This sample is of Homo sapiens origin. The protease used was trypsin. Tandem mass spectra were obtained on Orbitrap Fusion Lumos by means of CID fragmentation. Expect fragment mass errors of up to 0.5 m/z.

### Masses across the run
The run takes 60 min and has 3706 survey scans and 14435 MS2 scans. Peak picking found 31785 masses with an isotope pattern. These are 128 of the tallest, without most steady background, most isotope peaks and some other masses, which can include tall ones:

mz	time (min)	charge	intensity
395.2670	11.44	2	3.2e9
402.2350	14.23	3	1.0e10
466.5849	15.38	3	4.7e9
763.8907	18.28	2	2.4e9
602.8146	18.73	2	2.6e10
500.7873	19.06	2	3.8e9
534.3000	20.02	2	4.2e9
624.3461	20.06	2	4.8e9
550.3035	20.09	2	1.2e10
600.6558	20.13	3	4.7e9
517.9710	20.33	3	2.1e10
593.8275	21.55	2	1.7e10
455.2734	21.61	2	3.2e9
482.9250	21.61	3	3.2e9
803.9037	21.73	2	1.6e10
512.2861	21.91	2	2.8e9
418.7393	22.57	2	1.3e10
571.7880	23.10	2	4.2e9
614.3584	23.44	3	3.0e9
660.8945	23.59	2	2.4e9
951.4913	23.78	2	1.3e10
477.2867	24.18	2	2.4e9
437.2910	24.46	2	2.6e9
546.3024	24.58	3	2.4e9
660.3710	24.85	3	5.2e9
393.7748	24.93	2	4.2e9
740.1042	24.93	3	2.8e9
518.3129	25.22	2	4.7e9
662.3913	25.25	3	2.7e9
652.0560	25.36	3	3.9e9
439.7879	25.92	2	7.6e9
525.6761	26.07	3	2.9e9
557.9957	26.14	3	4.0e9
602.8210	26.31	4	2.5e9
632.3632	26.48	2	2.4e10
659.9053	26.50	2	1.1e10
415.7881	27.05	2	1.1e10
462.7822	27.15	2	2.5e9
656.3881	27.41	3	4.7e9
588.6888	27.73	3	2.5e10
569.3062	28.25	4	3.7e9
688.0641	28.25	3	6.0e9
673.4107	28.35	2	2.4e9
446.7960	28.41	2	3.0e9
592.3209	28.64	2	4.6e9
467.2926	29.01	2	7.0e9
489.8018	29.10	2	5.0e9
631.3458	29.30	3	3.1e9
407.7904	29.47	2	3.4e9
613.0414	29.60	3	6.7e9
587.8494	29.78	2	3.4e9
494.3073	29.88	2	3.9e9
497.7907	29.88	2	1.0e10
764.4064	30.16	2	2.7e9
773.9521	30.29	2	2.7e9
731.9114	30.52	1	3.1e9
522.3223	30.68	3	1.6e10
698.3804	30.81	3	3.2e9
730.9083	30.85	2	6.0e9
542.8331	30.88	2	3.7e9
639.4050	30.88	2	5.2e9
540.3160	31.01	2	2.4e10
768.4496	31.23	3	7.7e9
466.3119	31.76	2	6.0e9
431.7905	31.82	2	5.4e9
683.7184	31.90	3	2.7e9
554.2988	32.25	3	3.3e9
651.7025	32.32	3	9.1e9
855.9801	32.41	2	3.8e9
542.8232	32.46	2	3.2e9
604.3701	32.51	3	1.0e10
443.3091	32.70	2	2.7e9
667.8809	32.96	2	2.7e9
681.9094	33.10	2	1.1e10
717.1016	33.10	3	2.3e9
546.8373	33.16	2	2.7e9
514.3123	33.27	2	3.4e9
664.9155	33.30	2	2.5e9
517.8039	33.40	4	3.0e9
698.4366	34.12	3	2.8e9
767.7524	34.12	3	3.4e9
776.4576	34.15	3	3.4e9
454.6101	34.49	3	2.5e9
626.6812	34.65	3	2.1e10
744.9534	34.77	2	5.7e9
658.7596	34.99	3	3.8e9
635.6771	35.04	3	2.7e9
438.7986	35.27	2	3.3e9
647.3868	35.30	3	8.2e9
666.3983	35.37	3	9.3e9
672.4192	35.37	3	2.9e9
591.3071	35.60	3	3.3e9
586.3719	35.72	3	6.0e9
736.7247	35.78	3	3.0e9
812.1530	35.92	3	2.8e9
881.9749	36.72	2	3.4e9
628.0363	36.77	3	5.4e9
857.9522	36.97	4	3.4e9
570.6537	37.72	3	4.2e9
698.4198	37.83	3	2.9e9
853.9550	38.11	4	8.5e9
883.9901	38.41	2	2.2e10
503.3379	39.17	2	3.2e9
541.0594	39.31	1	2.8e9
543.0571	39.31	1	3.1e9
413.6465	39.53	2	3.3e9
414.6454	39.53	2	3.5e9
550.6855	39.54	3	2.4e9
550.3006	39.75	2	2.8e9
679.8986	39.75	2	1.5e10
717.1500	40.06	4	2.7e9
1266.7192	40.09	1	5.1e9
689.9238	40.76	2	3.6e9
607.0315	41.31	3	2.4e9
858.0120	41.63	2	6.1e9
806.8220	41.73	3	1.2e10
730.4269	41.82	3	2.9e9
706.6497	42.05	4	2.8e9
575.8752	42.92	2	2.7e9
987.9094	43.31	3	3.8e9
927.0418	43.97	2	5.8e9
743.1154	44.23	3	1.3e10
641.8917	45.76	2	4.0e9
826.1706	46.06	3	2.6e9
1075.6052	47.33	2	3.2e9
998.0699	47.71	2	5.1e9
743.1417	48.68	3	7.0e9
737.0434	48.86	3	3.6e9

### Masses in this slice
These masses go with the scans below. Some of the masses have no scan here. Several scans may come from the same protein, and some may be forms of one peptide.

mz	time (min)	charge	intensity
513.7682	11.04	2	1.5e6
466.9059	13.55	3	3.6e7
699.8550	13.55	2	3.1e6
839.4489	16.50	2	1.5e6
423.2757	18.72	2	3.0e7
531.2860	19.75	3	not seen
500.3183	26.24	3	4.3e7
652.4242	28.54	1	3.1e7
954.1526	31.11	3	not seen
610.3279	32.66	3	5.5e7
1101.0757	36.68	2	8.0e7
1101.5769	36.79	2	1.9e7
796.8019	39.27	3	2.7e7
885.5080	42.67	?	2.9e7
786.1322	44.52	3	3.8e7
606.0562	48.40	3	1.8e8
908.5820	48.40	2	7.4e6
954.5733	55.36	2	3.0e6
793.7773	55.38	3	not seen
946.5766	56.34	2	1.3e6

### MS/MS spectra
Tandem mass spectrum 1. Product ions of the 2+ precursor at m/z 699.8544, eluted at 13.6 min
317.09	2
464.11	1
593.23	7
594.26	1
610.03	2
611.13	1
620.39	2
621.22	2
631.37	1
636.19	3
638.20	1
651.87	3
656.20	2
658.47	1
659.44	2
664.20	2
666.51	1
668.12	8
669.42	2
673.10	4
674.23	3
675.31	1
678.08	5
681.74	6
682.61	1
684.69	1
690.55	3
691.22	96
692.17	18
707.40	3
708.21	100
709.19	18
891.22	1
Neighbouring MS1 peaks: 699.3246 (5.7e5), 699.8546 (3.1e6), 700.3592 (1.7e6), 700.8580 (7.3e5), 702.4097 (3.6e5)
Ranking:
1. [TMT6plex]-SFEDPPNHAR (confidence 99%)
From: DNA (cytosine-5)-methyltransferase 1 (DNMT1, P26358)
Assigned peaks: b_1+ at 317.09 | b_3+ at 593.23 | y_6+ at 691.22 | y_6+ 13C at 692.17 | b_4+ at 708.21 | b_4+ 13C at 709.19

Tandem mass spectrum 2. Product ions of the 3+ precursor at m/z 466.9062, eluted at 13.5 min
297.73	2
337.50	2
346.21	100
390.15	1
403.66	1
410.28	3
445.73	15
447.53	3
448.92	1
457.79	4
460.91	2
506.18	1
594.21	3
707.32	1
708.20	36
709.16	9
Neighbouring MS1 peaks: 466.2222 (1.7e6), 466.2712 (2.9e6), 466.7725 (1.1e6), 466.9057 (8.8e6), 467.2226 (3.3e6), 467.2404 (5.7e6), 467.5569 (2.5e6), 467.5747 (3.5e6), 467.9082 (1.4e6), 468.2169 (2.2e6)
Ranking:
1. [TMT6plex]-SFEDPPNHAR (confidence 90%)
From: DNA (cytosine-5)-methyltransferase 1 (DNMT1, P26358)
Assigned peaks: y_5++ at 297.73 | y_6++ at 346.21 | y_5+ at 594.21 | b_4+ at 708.20 | b_4+ 13C at 709.16

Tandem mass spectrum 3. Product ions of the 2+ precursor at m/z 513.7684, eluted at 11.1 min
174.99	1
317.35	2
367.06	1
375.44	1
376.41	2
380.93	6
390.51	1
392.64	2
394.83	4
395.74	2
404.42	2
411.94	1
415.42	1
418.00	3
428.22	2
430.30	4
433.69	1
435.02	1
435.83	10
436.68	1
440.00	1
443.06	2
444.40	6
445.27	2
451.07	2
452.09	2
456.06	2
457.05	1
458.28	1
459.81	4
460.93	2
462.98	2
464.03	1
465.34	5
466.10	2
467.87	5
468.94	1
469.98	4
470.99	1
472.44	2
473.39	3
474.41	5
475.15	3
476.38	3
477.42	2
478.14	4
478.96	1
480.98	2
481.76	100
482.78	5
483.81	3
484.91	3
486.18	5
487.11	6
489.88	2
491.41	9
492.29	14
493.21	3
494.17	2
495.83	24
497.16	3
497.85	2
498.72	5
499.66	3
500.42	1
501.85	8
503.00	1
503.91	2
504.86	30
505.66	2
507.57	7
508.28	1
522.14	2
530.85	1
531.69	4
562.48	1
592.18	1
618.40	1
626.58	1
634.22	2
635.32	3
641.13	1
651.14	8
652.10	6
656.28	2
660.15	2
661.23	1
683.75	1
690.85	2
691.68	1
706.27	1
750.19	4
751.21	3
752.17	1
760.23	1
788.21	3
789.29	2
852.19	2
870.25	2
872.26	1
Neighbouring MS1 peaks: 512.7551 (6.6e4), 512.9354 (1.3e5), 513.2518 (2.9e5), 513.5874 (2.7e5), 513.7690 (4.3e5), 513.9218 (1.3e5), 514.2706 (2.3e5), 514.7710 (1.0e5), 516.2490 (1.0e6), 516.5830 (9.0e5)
Ranking: none found

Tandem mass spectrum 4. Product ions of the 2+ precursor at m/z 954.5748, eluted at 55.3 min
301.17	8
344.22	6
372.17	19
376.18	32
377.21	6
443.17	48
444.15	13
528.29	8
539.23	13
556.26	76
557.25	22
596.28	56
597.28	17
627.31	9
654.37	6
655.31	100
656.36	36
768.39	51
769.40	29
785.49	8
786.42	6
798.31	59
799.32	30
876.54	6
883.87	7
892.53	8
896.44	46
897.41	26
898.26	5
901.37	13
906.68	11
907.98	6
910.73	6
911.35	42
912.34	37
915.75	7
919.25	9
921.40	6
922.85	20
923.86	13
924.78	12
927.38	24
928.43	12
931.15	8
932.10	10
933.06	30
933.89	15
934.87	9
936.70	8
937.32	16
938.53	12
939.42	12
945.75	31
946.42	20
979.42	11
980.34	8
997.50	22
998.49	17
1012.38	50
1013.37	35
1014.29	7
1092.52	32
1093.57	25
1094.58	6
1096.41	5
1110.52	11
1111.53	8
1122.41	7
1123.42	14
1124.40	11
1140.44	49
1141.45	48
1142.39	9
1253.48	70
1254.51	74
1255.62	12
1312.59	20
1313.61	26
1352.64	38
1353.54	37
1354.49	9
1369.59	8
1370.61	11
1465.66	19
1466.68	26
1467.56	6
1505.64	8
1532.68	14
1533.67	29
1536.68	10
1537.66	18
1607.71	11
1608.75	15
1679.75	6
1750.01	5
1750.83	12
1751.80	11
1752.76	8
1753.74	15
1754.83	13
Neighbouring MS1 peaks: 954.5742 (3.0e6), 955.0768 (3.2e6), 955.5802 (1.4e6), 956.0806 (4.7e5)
Ranking:
1. [TMT6plex]-AAALVLQTIW[Oxidation]GYK[TMT6plex] (confidence 90%)
From: Catenin delta-1 (CTNND1, O60716)
Assigned peaks: b_1+ at 301.17 | a_2+ at 344.22 | b_2+ at 372.17 | y_1+ at 376.18 | y_1+ 13C at 377.21 | b_3+ at 443.17 | b_3+ 13C at 444.15 | a_4+ at 528.29 | y_2+ at 539.23 | b_4+ at 556.26 | b_4+ 13C at 557.25 | y_3+ at 596.28 | y_3+ 13C at 597.28 | a_5+ or y_8++ at 627.31 | b_5+ at 655.31 | b_5+ 13C at 656.36 | b_6+ at 768.39 | b_6+ 13C at 769.40 | y_4+ at 798.31 | y_4+ 13C at 799.32 | b_7+ at 896.44 | b_7+ 13C at 897.41 | y_5+ at 911.35 | precursor-H2O++ at 945.75 | b_8-H2O+ at 979.42 | b_8-H2O+ 13C at 980.34 | b_8+ at 997.50 | b_8+ 13C at 998.49 | y_6+ at 1012.38 | y_6+ 13C at 1013.37 | b_9-H2O+ at 1092.52 | b_9+ at 1110.52 | b_9+ 13C at 1111.53 | y_7-H2O+ at 1122.41 | y_7+ at 1140.44 | y_8+ at 1253.48 | b_10+ at 1312.59 | y_9+ at 1352.64 | y_9+ 13C at 1353.54 | b_11+ at 1369.59 | y_10+ at 1465.66 | b_12+ at 1532.68 | y_11+ at 1536.68 | y_12+ at 1607.71

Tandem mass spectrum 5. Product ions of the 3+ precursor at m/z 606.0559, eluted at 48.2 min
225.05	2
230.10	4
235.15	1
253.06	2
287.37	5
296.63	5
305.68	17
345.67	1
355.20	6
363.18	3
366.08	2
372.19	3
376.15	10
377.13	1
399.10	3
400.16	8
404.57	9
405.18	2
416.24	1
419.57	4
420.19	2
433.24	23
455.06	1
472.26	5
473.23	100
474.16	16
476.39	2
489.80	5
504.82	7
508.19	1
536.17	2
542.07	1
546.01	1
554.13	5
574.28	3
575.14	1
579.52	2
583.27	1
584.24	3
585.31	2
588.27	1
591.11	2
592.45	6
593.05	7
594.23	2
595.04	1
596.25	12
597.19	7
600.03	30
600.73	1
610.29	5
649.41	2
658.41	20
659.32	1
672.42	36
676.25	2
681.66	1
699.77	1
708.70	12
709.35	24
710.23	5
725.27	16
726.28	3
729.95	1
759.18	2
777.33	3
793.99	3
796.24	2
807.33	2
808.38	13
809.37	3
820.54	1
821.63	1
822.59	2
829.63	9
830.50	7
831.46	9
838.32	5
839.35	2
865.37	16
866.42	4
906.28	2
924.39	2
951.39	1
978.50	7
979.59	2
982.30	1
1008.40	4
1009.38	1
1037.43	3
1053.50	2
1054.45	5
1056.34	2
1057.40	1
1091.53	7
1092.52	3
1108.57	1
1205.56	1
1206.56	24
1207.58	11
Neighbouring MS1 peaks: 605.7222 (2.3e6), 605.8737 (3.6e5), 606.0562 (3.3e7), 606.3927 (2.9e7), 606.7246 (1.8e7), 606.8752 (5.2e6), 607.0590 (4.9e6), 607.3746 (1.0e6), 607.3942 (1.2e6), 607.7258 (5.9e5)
Ranking:
1. [TMT6plex]-GIPVLVGLLDHPK[TMT6plex] (confidence 99%)
From: Catenin delta-1 (CTNND1, O60716)
Assigned peaks: y_3++ at 305.68 | y_4++ at 363.18 | a_2+ at 372.19 | y_1+ at 376.15 | y_1+ 13C at 377.13 | b_2+ at 400.16 | b_6++ at 404.57 | y_5++ at 419.57 | b_7++ at 433.24 | y_2+ at 473.23 | y_2+ 13C at 474.16 | y_6++ at 476.39 | b_8++ at 489.80 | y_8++ at 554.13 | b_4+ at 596.25 | precursor-H2O+++ at 600.03 | y_3+ at 610.29 | b_11++ at 672.42 | y_11++ at 708.70 | b_5+ at 709.35 | b_5+ 13C at 710.23 | y_4+ at 725.27 | y_4+ 13C at 726.28 | b_6+ at 808.38 | b_6+ 13C at 809.37 | y_5+ at 838.32 | y_5+ 13C at 839.35 | b_7+ at 865.37 | b_7+ 13C at 866.42 | b_8+ at 978.50 | b_8+ 13C at 979.59 | y_7+ at 1008.40 | y_7+ 13C at 1009.38 | b_9+ at 1091.53 | b_9+ 13C at 1092.52 | b_10+ at 1206.56 | b_10+ 13C at 1207.58

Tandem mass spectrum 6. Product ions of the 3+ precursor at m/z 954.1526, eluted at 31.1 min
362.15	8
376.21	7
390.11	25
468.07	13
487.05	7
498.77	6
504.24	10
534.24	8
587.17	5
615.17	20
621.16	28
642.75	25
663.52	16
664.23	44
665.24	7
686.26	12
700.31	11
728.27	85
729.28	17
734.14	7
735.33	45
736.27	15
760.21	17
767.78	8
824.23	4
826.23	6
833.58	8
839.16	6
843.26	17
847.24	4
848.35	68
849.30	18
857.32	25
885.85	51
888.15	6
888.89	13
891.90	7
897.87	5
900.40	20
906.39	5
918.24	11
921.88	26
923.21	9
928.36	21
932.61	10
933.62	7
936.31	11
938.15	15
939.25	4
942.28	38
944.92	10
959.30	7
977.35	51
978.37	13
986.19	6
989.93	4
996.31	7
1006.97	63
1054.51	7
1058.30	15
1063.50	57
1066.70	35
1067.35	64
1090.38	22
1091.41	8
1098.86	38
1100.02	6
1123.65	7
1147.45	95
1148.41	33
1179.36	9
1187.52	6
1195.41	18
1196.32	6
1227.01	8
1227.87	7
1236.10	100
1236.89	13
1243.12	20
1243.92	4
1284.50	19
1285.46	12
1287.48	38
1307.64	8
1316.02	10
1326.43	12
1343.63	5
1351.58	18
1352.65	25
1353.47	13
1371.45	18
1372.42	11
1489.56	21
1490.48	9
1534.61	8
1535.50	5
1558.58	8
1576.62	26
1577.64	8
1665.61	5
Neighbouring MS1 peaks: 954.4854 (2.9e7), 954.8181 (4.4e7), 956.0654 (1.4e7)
Ranking:
1. [TMT6plex]-C[Carbamidomethyl]PQLPGGGAQMYSHGIELAC[Carbamidomethyl]QK[TMT6plex] (confidence 99%)
From: Hsp90 co-chaperone Cdc37-like 1 (CDC37L1, Q7L3B6)
Assigned peaks: a_1+ at 362.15 | y_1+ at 376.21 | b_1+ at 390.11 | b_2+ at 487.05 | y_2+ at 504.24 | a_3+ at 587.17 | b_3+ at 615.17 | y_9++ at 642.75 | y_3+ at 664.23 | y_3+ 13C at 665.24 | y_10++ at 686.26 | a_4+ at 700.31 | b_4+ at 728.27 | b_4+ 13C at 729.28 | y_4+ at 735.33 | y_4+ 13C at 736.27 | y_11++ at 767.78 | y_12++ at 833.58 | y_5+ at 848.35 | y_5+ 13C at 849.30 | b_14++ at 857.32 | b_15++ at 885.85 | y_13++ at 897.87 | b_16++ at 942.28 | y_6-H2O+ at 959.30 | y_6+ at 977.35 | y_16++ at 989.93 | b_8+ at 996.31 | b_17++ at 1006.97 | b_18-H2O++ at 1054.51 | b_18++ at 1063.50 | y_18++ at 1066.70 | b_19++ at 1098.86 | y_19++ at 1123.65 | y_8+ at 1147.45 | y_8+ 13C at 1148.41 | y_20++ at 1187.52 | b_10+ at 1195.41 | b_10+ 13C at 1196.32 | y_21-H2O++ at 1227.01 | y_21++ at 1236.10 | b_21++ at 1243.12 | y_9+ at 1284.50 | y_9+ 13C at 1285.46 | b_11+ at 1326.43 | y_10+ at 1371.45 | y_10+ 13C at 1372.42 | b_12+ at 1489.56 | b_12+ 13C at 1490.48 | y_11+ at 1534.61 | y_11+ 13C at 1535.50 | b_13-H2O+ at 1558.58 | b_13+ at 1576.62 | b_13+ 13C at 1577.64 | y_12+ at 1665.61

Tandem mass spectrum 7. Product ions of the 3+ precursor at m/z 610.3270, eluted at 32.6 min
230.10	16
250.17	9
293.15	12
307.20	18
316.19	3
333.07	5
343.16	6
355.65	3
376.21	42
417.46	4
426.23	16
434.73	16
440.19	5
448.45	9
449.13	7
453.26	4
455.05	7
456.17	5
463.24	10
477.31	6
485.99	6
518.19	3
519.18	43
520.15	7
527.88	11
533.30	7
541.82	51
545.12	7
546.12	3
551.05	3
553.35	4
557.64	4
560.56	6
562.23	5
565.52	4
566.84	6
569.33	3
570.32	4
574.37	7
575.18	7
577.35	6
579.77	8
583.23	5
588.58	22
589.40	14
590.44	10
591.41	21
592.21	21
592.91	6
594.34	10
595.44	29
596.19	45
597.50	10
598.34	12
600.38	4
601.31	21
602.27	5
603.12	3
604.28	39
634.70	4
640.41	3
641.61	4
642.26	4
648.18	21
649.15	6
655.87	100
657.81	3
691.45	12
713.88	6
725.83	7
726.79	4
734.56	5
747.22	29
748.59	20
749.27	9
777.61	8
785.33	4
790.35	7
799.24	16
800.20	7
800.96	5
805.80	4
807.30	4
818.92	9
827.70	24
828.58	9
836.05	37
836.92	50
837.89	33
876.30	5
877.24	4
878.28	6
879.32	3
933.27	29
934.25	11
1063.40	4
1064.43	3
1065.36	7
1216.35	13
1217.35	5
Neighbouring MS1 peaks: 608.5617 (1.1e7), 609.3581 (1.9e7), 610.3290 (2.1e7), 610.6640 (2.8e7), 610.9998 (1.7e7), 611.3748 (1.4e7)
Ranking:
1. [TMT6plex]-IRNPWGEVEWTGR (confidence 99%)
From: Calpain-2 catalytic subunit (CAPN2, P17655)
Assigned peaks: b_2++ at 250.17 | b_3++ at 307.20 | y_3+ at 333.07 | b_1+ at 343.16 | b_6++ at 477.31 | y_4+ at 519.18 | y_4+ 13C at 520.15 | b_7++ at 541.82 | b_8++ at 591.41 | b_3-NH3+ at 596.19 | precursor-H2O+++ at 604.28 | y_5+ at 648.18 | y_5+ 13C at 649.15 | b_9++ at 655.87 | y_6+ at 747.22 | b_10++ at 748.59 | b_11++ at 799.24 | b_12-H2O++ at 818.92 | b_12++ at 827.70 | y_7+ at 876.30 | y_8+ at 933.27 | y_8+ 13C at 934.25 | y_10+ at 1216.35 | y_10+ 13C at 1217.35

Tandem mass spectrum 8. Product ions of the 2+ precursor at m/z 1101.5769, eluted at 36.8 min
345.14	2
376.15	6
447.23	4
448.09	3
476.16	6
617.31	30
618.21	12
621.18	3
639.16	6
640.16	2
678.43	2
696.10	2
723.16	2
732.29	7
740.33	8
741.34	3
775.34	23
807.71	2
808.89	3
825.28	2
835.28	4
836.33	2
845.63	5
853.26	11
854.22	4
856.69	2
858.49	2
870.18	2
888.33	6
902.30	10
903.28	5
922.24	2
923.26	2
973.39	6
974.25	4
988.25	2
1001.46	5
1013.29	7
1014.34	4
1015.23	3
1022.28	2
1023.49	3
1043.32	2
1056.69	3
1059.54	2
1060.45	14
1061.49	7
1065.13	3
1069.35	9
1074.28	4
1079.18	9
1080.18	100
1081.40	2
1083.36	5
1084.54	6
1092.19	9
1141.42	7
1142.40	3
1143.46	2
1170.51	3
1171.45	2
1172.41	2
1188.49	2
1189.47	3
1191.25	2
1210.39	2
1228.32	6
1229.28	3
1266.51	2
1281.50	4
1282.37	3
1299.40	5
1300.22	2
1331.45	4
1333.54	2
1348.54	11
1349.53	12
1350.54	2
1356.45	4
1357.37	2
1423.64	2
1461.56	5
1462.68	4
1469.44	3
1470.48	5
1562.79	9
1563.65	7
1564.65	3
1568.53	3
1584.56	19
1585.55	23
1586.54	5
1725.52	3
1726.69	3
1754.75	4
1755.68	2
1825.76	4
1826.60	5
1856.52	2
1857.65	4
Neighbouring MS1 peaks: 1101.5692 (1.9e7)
Ranking:
1. [TMT6plex]-DMYTIC[Carbamidomethyl]QSAGLDGLAK[TMT6plex] isolated at M+1 (confidence 99%)
From: Transcription elongation factor SPT6 (SUPT6H, Q7KZ85)
Assigned peaks: b_1+ at 345.14 | y_1+ at 376.15 | y_2+ at 447.23 | b_2+ at 476.16 | y_4+ at 617.31 | y_4+ 13C at 618.21 | b_3-H2O+ at 621.18 | b_3+ at 639.16 | b_3+ 13C at 640.16 | y_5+ at 732.29 | b_4+ at 740.33 | b_4+ 13C at 741.34 | a_5+ at 825.28 | b_5-H2O+ at 835.28 | b_5-H2O+ 13C at 836.33 | b_5+ at 853.26 | b_5+ 13C at 854.22 | y_7+ at 902.30 | y_7+ 13C at 903.28 | y_8+ at 973.39 | y_8+ 13C at 974.25 | b_6+ at 1013.29 | b_6+ 13C at 1014.34 | y_9+ at 1060.45 | y_9+ 13C at 1061.49 | precursor-H2O++ at 1092.19 | b_7+ at 1141.42 | b_7+ 13C at 1142.40 | y_10-H2O+ at 1170.51 | y_10+ at 1188.49 | b_8-H2O+ at 1210.39 | b_8+ at 1228.32 | b_8+ 13C at 1229.28 | b_9-H2O+ at 1281.50 | b_9+ at 1299.40 | b_9+ 13C at 1300.22 | y_11-NH3+ at 1331.45 | y_11+ at 1348.54 | b_10+ at 1356.45 | b_10+ 13C at 1357.37 | y_12+ at 1461.56 | y_12+ 13C at 1462.68 | b_11+ at 1469.44 | y_13+ at 1562.79 | y_13+ 13C at 1563.65 | b_12+ at 1584.56 | b_12+ 13C at 1585.55 | a_14+ at 1726.69 | b_14+ at 1754.75 | b_14+ 13C at 1755.68 | b_15+ at 1825.76 | b_15+ 13C at 1826.60

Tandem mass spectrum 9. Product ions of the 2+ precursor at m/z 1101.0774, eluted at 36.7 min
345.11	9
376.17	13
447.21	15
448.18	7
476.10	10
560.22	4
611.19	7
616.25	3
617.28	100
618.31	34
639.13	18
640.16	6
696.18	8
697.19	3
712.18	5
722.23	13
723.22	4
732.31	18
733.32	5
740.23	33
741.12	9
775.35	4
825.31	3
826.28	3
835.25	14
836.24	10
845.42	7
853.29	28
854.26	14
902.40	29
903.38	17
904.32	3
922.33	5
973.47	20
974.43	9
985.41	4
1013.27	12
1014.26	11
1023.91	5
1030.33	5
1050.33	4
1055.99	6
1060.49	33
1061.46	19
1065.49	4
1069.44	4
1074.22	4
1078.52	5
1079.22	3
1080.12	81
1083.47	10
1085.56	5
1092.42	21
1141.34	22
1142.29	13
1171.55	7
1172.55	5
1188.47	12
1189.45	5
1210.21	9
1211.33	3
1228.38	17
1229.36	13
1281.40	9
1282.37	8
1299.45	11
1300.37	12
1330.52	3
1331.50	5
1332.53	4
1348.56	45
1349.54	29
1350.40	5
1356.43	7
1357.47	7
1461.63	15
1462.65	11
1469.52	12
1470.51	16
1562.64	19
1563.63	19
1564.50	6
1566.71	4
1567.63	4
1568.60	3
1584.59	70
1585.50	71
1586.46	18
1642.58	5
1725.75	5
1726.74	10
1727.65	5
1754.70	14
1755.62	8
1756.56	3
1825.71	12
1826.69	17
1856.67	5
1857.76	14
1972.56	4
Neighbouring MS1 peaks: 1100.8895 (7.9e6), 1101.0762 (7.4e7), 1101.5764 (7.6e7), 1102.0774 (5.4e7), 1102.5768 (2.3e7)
Ranking:
1. [TMT6plex]-DMYTIC[Carbamidomethyl]QSAGLDGLAK[TMT6plex] (confidence 99%)
From: Transcription elongation factor SPT6 (SUPT6H, Q7KZ85)
Assigned peaks: b_1+ at 345.11 | y_1+ at 376.17 | y_2+ at 447.21 | b_2+ at 476.10 | y_3+ at 560.22 | a_3+ at 611.19 | y_4+ at 617.28 | y_4+ 13C at 618.31 | b_3+ at 639.13 | b_3+ 13C at 640.16 | a_4+ at 712.18 | b_4-H2O+ at 722.23 | y_5+ at 732.31 | y_5+ 13C at 733.32 | b_4+ at 740.23 | b_4+ 13C at 741.12 | a_5+ at 825.31 | b_5-H2O+ at 835.25 | y_6+ at 845.42 | b_5+ at 853.29 | b_5+ 13C at 854.26 | y_7+ at 902.40 | y_7+ 13C at 903.38 | y_8+ at 973.47 | y_8+ 13C at 974.43 | a_6+ at 985.41 | b_6+ at 1013.27 | y_9+ at 1060.49 | y_9+ 13C at 1061.46 | b_7+ at 1141.34 | b_7+ 13C at 1142.29 | y_10-NH3+ at 1171.55 | y_10-NH3+ 13C at 1172.55 | y_10+ at 1188.47 | y_10+ 13C at 1189.45 | b_8+ at 1228.38 | b_8+ 13C at 1229.36 | b_9-H2O+ at 1281.40 | b_9-H2O+ 13C at 1282.37 | b_9+ at 1299.45 | y_11-H2O+ at 1330.52 | y_11-NH3+ at 1331.50 | y_11-NH3+ 13C at 1332.53 | y_11+ at 1348.56 | y_11+ 13C at 1349.54 | b_10+ at 1356.43 | y_12+ at 1461.63 | y_12+ 13C at 1462.65 | b_11+ at 1469.52 | y_13+ at 1562.64 | y_13+ 13C at 1563.63 | b_12-H2O+ at 1566.71 | b_12+ at 1584.59 | b_12+ 13C at 1585.50 | y_14+ at 1725.75 | a_14+ at 1726.74 | b_14+ at 1754.70 | b_14+ 13C at 1755.62 | b_15+ at 1825.71 | b_15+ 13C at 1826.69 | y_15+ at 1856.67

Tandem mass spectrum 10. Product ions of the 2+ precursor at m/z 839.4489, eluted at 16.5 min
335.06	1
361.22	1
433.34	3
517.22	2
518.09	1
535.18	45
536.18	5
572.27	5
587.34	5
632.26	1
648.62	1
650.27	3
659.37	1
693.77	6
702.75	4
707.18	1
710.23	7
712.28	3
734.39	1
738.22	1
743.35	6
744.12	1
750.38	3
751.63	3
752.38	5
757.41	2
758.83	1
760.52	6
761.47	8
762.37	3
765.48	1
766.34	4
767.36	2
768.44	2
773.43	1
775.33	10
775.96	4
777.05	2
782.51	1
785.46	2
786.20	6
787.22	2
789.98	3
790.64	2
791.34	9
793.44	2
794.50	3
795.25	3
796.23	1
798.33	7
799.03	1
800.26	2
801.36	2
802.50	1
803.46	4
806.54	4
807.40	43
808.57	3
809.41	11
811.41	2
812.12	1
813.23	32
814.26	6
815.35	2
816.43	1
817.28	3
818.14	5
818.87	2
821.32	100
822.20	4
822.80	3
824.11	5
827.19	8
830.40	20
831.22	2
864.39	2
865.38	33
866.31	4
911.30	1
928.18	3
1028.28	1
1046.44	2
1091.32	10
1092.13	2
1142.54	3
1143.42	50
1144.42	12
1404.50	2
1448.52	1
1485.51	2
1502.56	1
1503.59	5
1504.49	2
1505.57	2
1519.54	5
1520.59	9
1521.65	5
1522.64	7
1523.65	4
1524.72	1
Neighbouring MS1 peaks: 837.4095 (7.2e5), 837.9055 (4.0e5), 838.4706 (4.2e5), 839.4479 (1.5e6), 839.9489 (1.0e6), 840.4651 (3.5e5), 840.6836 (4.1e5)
Ranking:
1. [TMT6plex]-K[TMT6plex]YDYDSSSVR (confidence 99%)
From: Protein Niban 2 (NIBAN2, Q96TA1)
Assigned peaks: y_5-H2O+ at 517.22 | y_5+ at 535.18 | y_5+ 13C at 536.18 | b_1+ at 587.34 | y_6+ at 650.27 | b_2+ at 750.38 | y_7-H2O+ at 795.25 | y_7+ at 813.23 | y_7+ 13C at 814.26 | precursor-H2O++ at 830.40 | b_3+ at 865.38 | b_3+ 13C at 866.31 | y_8+ at 928.18 | y_9+ at 1091.32 | y_9+ 13C at 1092.13 | b_5+ at 1143.42 | b_5+ 13C at 1144.42 | b_9+ at 1503.59 | b_9+ 13C at 1504.49

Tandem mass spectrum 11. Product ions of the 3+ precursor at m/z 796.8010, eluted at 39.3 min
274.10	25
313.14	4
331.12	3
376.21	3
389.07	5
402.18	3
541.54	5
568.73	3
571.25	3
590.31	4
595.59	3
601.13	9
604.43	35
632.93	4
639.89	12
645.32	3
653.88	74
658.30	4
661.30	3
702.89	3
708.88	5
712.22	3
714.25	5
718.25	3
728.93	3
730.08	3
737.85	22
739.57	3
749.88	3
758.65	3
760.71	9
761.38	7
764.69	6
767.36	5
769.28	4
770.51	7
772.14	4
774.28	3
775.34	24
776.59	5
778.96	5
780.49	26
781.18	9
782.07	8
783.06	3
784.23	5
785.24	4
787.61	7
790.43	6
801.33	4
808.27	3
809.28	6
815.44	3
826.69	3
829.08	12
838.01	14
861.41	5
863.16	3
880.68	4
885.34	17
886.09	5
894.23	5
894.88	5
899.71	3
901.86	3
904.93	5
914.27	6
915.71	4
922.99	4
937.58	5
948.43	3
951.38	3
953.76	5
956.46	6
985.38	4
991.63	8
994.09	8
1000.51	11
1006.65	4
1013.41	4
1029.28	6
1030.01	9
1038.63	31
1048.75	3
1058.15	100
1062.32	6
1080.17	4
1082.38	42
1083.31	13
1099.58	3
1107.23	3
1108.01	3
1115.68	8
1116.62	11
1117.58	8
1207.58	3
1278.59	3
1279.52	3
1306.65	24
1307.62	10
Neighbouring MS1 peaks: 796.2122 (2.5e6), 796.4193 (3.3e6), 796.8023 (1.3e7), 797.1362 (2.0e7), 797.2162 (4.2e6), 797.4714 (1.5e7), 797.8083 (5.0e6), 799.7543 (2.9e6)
Ranking:
1. [TMT6plex]-TAPARVPTLAVPAISLPDDVR (confidence 99%)
From: DNA (cytosine-5)-methyltransferase 1 (DNMT1, P26358)
Assigned peaks: y_2+ at 274.10 | b_1+ at 331.12 | y_3+ at 389.07 | b_2+ at 402.18 | y_5+ at 601.13 | b_10++ at 604.43 | b_11++ at 653.88 | y_6+ at 714.25 | b_13++ at 737.85 | y_7+ at 801.33 | b_15-H2O++ at 829.08 | b_15++ at 838.01 | b_16-H2O++ at 885.34 | y_8+ at 914.27 | y_9+ at 985.38 | b_18++ at 1000.51 | y_20++ at 1030.01 | b_19++ at 1058.15 | y_10+ at 1082.38 | y_10+ 13C at 1083.31 | b_10+ at 1207.58 | b_11+ at 1306.65 | b_11+ 13C at 1307.62

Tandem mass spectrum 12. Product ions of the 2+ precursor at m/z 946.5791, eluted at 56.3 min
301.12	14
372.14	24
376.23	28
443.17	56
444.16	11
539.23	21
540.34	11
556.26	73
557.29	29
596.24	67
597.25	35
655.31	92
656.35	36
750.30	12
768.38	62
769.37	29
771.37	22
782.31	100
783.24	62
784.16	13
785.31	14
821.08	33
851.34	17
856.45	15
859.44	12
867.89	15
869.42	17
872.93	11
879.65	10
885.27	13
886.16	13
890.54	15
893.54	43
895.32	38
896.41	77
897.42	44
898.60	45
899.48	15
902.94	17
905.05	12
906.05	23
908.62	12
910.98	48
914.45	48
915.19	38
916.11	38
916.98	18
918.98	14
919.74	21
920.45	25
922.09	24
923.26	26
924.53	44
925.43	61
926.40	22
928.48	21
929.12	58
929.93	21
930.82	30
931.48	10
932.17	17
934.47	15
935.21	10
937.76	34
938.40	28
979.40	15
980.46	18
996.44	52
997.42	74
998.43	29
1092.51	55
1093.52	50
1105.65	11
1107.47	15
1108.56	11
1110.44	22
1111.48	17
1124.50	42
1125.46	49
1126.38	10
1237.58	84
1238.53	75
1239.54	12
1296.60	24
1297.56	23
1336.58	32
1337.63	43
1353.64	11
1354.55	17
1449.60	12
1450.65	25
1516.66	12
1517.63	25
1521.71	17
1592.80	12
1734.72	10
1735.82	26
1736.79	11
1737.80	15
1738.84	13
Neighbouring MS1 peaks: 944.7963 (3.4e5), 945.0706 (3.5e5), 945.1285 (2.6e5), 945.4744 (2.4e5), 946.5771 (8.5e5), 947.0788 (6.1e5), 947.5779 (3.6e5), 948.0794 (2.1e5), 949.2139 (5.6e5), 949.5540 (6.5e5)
Relative to scan 4, the neutral mass is about 15.99 Da lighter. Shared peaks include scan 4's b_4+, b_5+, b_6+, b_7+, b_8+, y_1+, y_2+ and y_3+. Moved by the same mass: scan 4's b_10+ to 1296.60, b_11+ to 1353.64, b_12+ to 1516.66, y_4+ to 782.31, y_5+ to 895.32.
Ranking:
1. [TMT6plex]-AAALVLQTIWGYK[TMT6plex] (confidence 99%)
From: Catenin delta-1 (CTNND1, O60716)
Assigned peaks: b_1+ at 301.12 | b_2+ at 372.14 | y_1+ at 376.23 | b_3+ at 443.17 | b_3+ 13C at 444.16 | y_2+ at 539.23 | b_4+ at 556.26 | b_4+ 13C at 557.29 | y_3+ at 596.24 | b_5+ at 655.31 | b_5+ 13C at 656.35 | b_6-H2O+ at 750.30 | b_6+ at 768.38 | b_6+ 13C at 769.37 | y_4+ at 782.31 | y_4+ 13C at 783.24 | y_5+ at 895.32 | b_7+ at 896.41 | b_7+ 13C at 897.42 | precursor-H2O++ at 937.76 | y_6-NH3+ or b_8-H2O+ at 979.40 | b_8-NH3+ at 980.46 | y_6+ at 996.44 | b_8+ at 997.42 | b_8+ 13C at 998.43 | y_7-NH3+ at 1107.47 | y_7-NH3+ 13C at 1108.56 | y_7+ at 1124.50 | y_8+ at 1237.58 | y_8+ 13C at 1238.53 | b_10+ at 1296.60 | b_10+ 13C at 1297.56 | y_9+ at 1336.58 | b_11+ at 1353.64 | y_10+ at 1449.60 | b_12+ at 1516.66

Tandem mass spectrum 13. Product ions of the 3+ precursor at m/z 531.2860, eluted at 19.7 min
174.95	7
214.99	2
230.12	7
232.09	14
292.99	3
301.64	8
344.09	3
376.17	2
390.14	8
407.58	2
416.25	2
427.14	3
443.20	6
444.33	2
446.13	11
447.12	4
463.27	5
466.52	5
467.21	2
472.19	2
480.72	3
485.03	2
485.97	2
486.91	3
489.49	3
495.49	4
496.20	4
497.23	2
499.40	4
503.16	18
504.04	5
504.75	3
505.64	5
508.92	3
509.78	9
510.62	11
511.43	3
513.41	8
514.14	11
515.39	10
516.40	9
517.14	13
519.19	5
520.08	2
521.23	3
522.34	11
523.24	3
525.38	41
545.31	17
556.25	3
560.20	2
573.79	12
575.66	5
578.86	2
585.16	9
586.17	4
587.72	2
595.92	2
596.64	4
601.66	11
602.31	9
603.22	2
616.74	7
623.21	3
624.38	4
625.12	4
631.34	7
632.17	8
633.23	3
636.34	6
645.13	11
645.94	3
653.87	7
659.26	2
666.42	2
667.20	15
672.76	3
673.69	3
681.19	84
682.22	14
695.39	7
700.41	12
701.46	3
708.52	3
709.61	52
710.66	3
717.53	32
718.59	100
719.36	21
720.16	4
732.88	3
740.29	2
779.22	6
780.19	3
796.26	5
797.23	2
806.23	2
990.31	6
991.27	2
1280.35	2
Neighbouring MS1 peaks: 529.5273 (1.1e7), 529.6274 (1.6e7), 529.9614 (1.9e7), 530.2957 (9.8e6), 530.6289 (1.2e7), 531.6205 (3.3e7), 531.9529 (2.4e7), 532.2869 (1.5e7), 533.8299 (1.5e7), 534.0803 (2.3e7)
Ranking:
1. [TMT6plex]-TDRPNFELSQR (confidence 99%)
From: Outer kinetochore KNL1 complex subunit KNL1 (KNL1, Q8NG31)
Assigned peaks: y_1+ at 174.95 | b_2+ at 446.13 | y_4+ at 503.16 | y_4+ 13C at 504.04 | precursor-H2O+++ at 525.38 | b_7++ at 545.31 | y_9++ at 573.79 | b_3-NH3+ at 585.16 | b_3-NH3+ 13C at 586.17 | b_8++ at 601.66 | b_3+ at 602.31 | b_3+ 13C at 603.22 | y_10++ at 631.34 | y_5+ at 632.17 | y_5+ 13C at 633.23 | b_9++ at 645.13 | b_4-H2O+ at 681.19 | b_4-H2O+ 13C at 682.22 | b_10-H2O++ at 700.41 | b_10++ at 709.61 | y_6+ at 779.22 | y_6+ 13C at 780.19 | y_8+ at 990.31 | y_8+ 13C at 991.27

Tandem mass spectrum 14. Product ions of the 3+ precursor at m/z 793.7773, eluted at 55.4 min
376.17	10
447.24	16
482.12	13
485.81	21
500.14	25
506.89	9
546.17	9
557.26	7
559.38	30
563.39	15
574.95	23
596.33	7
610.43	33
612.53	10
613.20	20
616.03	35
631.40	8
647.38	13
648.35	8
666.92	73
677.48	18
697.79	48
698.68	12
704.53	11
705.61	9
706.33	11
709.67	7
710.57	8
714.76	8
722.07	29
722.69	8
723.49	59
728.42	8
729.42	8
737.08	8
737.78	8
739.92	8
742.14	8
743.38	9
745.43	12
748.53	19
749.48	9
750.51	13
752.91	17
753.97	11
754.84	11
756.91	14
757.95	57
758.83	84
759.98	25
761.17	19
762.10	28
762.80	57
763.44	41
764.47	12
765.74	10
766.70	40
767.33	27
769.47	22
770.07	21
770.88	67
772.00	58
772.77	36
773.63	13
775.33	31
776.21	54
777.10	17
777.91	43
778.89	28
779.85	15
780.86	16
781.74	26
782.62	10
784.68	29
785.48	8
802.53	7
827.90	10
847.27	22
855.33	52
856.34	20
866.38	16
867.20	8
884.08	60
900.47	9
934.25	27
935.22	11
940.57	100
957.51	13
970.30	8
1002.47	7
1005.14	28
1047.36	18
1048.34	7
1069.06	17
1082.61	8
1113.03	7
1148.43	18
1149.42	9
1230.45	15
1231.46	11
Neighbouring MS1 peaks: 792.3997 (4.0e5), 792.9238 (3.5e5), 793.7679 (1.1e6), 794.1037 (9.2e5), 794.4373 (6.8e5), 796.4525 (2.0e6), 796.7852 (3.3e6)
Ranking:
1. [TMT6plex]-HLDFLPPGLLLSAYLEQHS (confidence 90%)
From: R3H domain-containing protein 4 (R3HDM4, Q96D70)
Assigned peaks: y_4+ at 500.14 | y_5-NH3+ at 596.33 | b_9++ at 610.43 | y_5+ at 613.20 | b_10++ at 666.92 | b_11++ at 723.49 | b_18+++ at 758.83 | y_14++ at 762.80 | y_6+ at 776.21 | y_6+ 13C at 777.10 | b_13++ at 802.53 | y_7+ at 847.27 | b_5+ at 855.33 | b_5+ 13C at 856.34 | b_14++ at 884.08 | y_8+ at 934.25 | y_8+ 13C at 935.22 | b_15++ at 940.57 | b_16++ at 1005.14 | y_9+ at 1047.36 | y_9+ 13C at 1048.34 | b_17++ at 1069.06

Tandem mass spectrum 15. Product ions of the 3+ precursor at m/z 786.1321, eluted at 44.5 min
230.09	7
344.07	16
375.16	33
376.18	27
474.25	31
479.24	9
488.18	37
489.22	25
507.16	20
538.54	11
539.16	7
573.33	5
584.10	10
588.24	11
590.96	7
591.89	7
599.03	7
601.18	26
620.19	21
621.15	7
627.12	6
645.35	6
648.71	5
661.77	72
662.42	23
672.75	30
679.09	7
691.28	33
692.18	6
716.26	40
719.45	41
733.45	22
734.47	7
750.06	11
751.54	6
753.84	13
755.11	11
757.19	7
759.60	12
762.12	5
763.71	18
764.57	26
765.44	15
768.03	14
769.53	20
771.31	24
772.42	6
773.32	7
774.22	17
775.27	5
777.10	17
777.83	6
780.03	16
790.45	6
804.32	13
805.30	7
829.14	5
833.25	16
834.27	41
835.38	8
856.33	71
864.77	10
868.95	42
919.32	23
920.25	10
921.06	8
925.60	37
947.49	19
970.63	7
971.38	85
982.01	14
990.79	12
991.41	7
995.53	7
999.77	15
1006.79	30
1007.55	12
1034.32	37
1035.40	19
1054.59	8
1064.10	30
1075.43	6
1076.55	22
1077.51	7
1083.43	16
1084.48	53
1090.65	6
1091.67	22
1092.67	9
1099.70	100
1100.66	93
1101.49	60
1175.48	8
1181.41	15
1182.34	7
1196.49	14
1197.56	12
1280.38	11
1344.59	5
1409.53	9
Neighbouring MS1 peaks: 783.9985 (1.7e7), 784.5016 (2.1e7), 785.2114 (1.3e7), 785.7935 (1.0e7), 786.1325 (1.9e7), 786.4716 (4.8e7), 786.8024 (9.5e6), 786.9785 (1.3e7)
Ranking:
1. [TMT6plex]-NYIALDDFVEITK[TMT6plex]K[TMT6plex] (confidence 99%)
From: Wolframin (WFS1, O76024)
Assigned peaks: b_1+ at 344.07 | a_2+ at 479.24 | b_2+ at 507.16 | y_6++ at 588.24 | b_3+ at 620.19 | b_3+ 13C at 621.15 | y_7++ at 661.77 | b_4+ at 691.28 | b_4+ 13C at 692.18 | y_8++ at 719.45 | y_2+ at 733.45 | y_2+ 13C at 734.47 | y_9-H2O++ at 768.03 | y_9++ at 777.10 | precursor-H2O+++ at 780.03 | b_5+ at 804.32 | b_5+ 13C at 805.30 | y_10++ at 833.25 | y_3+ at 834.27 | y_3+ 13C at 835.38 | y_11++ at 868.95 | b_6+ at 919.32 | b_6+ 13C at 920.25 | y_12++ at 925.60 | y_4+ at 947.49 | b_13-H2O++ at 982.01 | b_13++ at 990.79 | y_13++ at 1006.79 | b_7+ at 1034.32 | b_7+ 13C at 1035.40 | y_5+ at 1076.55 | y_5+ 13C at 1077.51 | y_6+ at 1175.48 | b_8+ at 1181.41 | b_8+ 13C at 1182.34 | b_9+ at 1280.38 | b_10+ at 1409.53

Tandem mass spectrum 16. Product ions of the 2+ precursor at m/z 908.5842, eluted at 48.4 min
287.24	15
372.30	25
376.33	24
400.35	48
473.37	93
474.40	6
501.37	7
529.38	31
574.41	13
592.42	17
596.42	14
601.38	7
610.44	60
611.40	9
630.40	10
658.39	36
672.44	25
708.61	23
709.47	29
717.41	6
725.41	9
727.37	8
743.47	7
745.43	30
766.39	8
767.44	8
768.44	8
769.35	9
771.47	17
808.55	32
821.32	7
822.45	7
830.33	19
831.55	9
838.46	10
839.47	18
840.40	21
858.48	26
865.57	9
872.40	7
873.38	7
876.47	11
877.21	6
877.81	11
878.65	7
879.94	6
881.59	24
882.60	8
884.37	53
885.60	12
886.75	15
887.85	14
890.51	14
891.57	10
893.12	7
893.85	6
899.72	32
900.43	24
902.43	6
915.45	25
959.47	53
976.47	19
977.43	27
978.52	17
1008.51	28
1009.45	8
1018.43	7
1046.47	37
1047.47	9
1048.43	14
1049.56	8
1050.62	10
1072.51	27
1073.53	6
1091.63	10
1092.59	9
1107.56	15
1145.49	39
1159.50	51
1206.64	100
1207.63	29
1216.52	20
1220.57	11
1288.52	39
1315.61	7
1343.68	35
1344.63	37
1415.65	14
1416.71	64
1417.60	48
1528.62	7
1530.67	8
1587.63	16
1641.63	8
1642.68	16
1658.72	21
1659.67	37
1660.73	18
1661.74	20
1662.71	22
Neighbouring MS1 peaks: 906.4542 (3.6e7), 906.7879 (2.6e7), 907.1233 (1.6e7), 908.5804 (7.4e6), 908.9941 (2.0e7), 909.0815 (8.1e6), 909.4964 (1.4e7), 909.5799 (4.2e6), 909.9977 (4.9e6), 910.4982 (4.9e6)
Same neutral mass as scan 5, at another charge and at about the same time. The peaks in common include scan 5's b_9+, b_10+, y_1+, y_2+, y_3+, y_4+, y_5+ and y_7+.
Ranking:
1. [TMT6plex]-GIPVLVGLLDHPK[TMT6plex] (confidence 99%)
From: Catenin delta-1 (CTNND1, O60716)
Assigned peaks: b_1+ at 287.24 | a_2+ at 372.30 | y_1+ at 376.33 | b_2+ at 400.35 | y_2+ at 473.37 | y_2+ 13C at 474.40 | y_3-H2O+ at 592.42 | b_4+ at 596.42 | y_3+ at 610.44 | y_3+ 13C at 611.40 | b_5+ at 709.47 | y_4+ at 725.41 | b_6+ at 808.55 | y_5-NH3+ at 821.32 | y_5+ at 838.46 | b_7+ at 865.57 | precursor-H2O++ at 899.72 | y_7+ at 1008.51 | y_7+ 13C at 1009.45 | b_9+ at 1091.63 | y_8+ at 1107.56 | b_10+ at 1206.64 | b_10+ 13C at 1207.63 | y_9+ at 1220.57 | b_11+ at 1343.68 | b_11+ 13C at 1344.63 | y_11+ at 1416.71 | y_11+ 13C at 1417.60

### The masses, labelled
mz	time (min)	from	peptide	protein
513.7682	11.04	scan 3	unknown	-
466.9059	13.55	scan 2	[TMT6plex]-SFEDPPNHAR	DNMT1
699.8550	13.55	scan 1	[TMT6plex]-SFEDPPNHAR	DNMT1
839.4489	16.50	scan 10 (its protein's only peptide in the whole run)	[TMT6plex]-K[TMT6plex]YDYDSSSVR	NIBAN2 (rests on one peptide)
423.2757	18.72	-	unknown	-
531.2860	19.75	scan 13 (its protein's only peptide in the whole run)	[TMT6plex]-TDRPNFELSQR	KNL1 (rests on one peptide)
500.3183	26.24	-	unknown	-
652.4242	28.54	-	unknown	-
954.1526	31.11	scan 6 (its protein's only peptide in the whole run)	[TMT6plex]-C[Carbamidomethyl]PQLPGGGAQMYSHGIELAC[Carbamidomethyl]QK[TMT6plex]	CDC37L1 (rests on one peptide)
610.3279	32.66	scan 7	[TMT6plex]-IRNPWGEVEWTGR	CAPN2
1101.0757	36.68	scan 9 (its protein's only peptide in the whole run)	[TMT6plex]-DMYTIC[Carbamidomethyl]QSAGLDGLAK[TMT6plex]	SUPT6H (rests on one peptide)
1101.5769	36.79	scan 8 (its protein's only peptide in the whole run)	[TMT6plex]-DMYTIC[Carbamidomethyl]QSAGLDGLAK[TMT6plex] isolated at M+1	SUPT6H (rests on one peptide)
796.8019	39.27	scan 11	[TMT6plex]-TAPARVPTLAVPAISLPDDVR	DNMT1
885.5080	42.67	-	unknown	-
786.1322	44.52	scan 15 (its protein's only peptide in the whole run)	[TMT6plex]-NYIALDDFVEITK[TMT6plex]K[TMT6plex]	WFS1 (rests on one peptide)
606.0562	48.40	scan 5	[TMT6plex]-GIPVLVGLLDHPK[TMT6plex]	CTNND1
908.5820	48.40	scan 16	[TMT6plex]-GIPVLVGLLDHPK[TMT6plex]	CTNND1
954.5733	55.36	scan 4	[TMT6plex]-AAALVLQTIW[Oxidation]GYK[TMT6plex]	CTNND1
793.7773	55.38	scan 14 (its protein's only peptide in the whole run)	[TMT6plex]-HLDFLPPGLLLSAYLEQHS	R3HDM4 (rests on one peptide)
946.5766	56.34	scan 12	[TMT6plex]-AAALVLQTIWGYK[TMT6plex]	CTNND1

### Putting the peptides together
- Scans 1, 2 and 11: 2 peptides of DNA (cytosine-5)-methyltransferase 1 (DNMT1, P26358). These scans cover residues 5-25 and 1095-1104 of its 1616 residues.
- Scans 4, 5, 12 and 16: 2 peptides of Catenin delta-1 (CTNND1, O60716). These scans cover residues 409-421 and 821-833 of its 968 residues.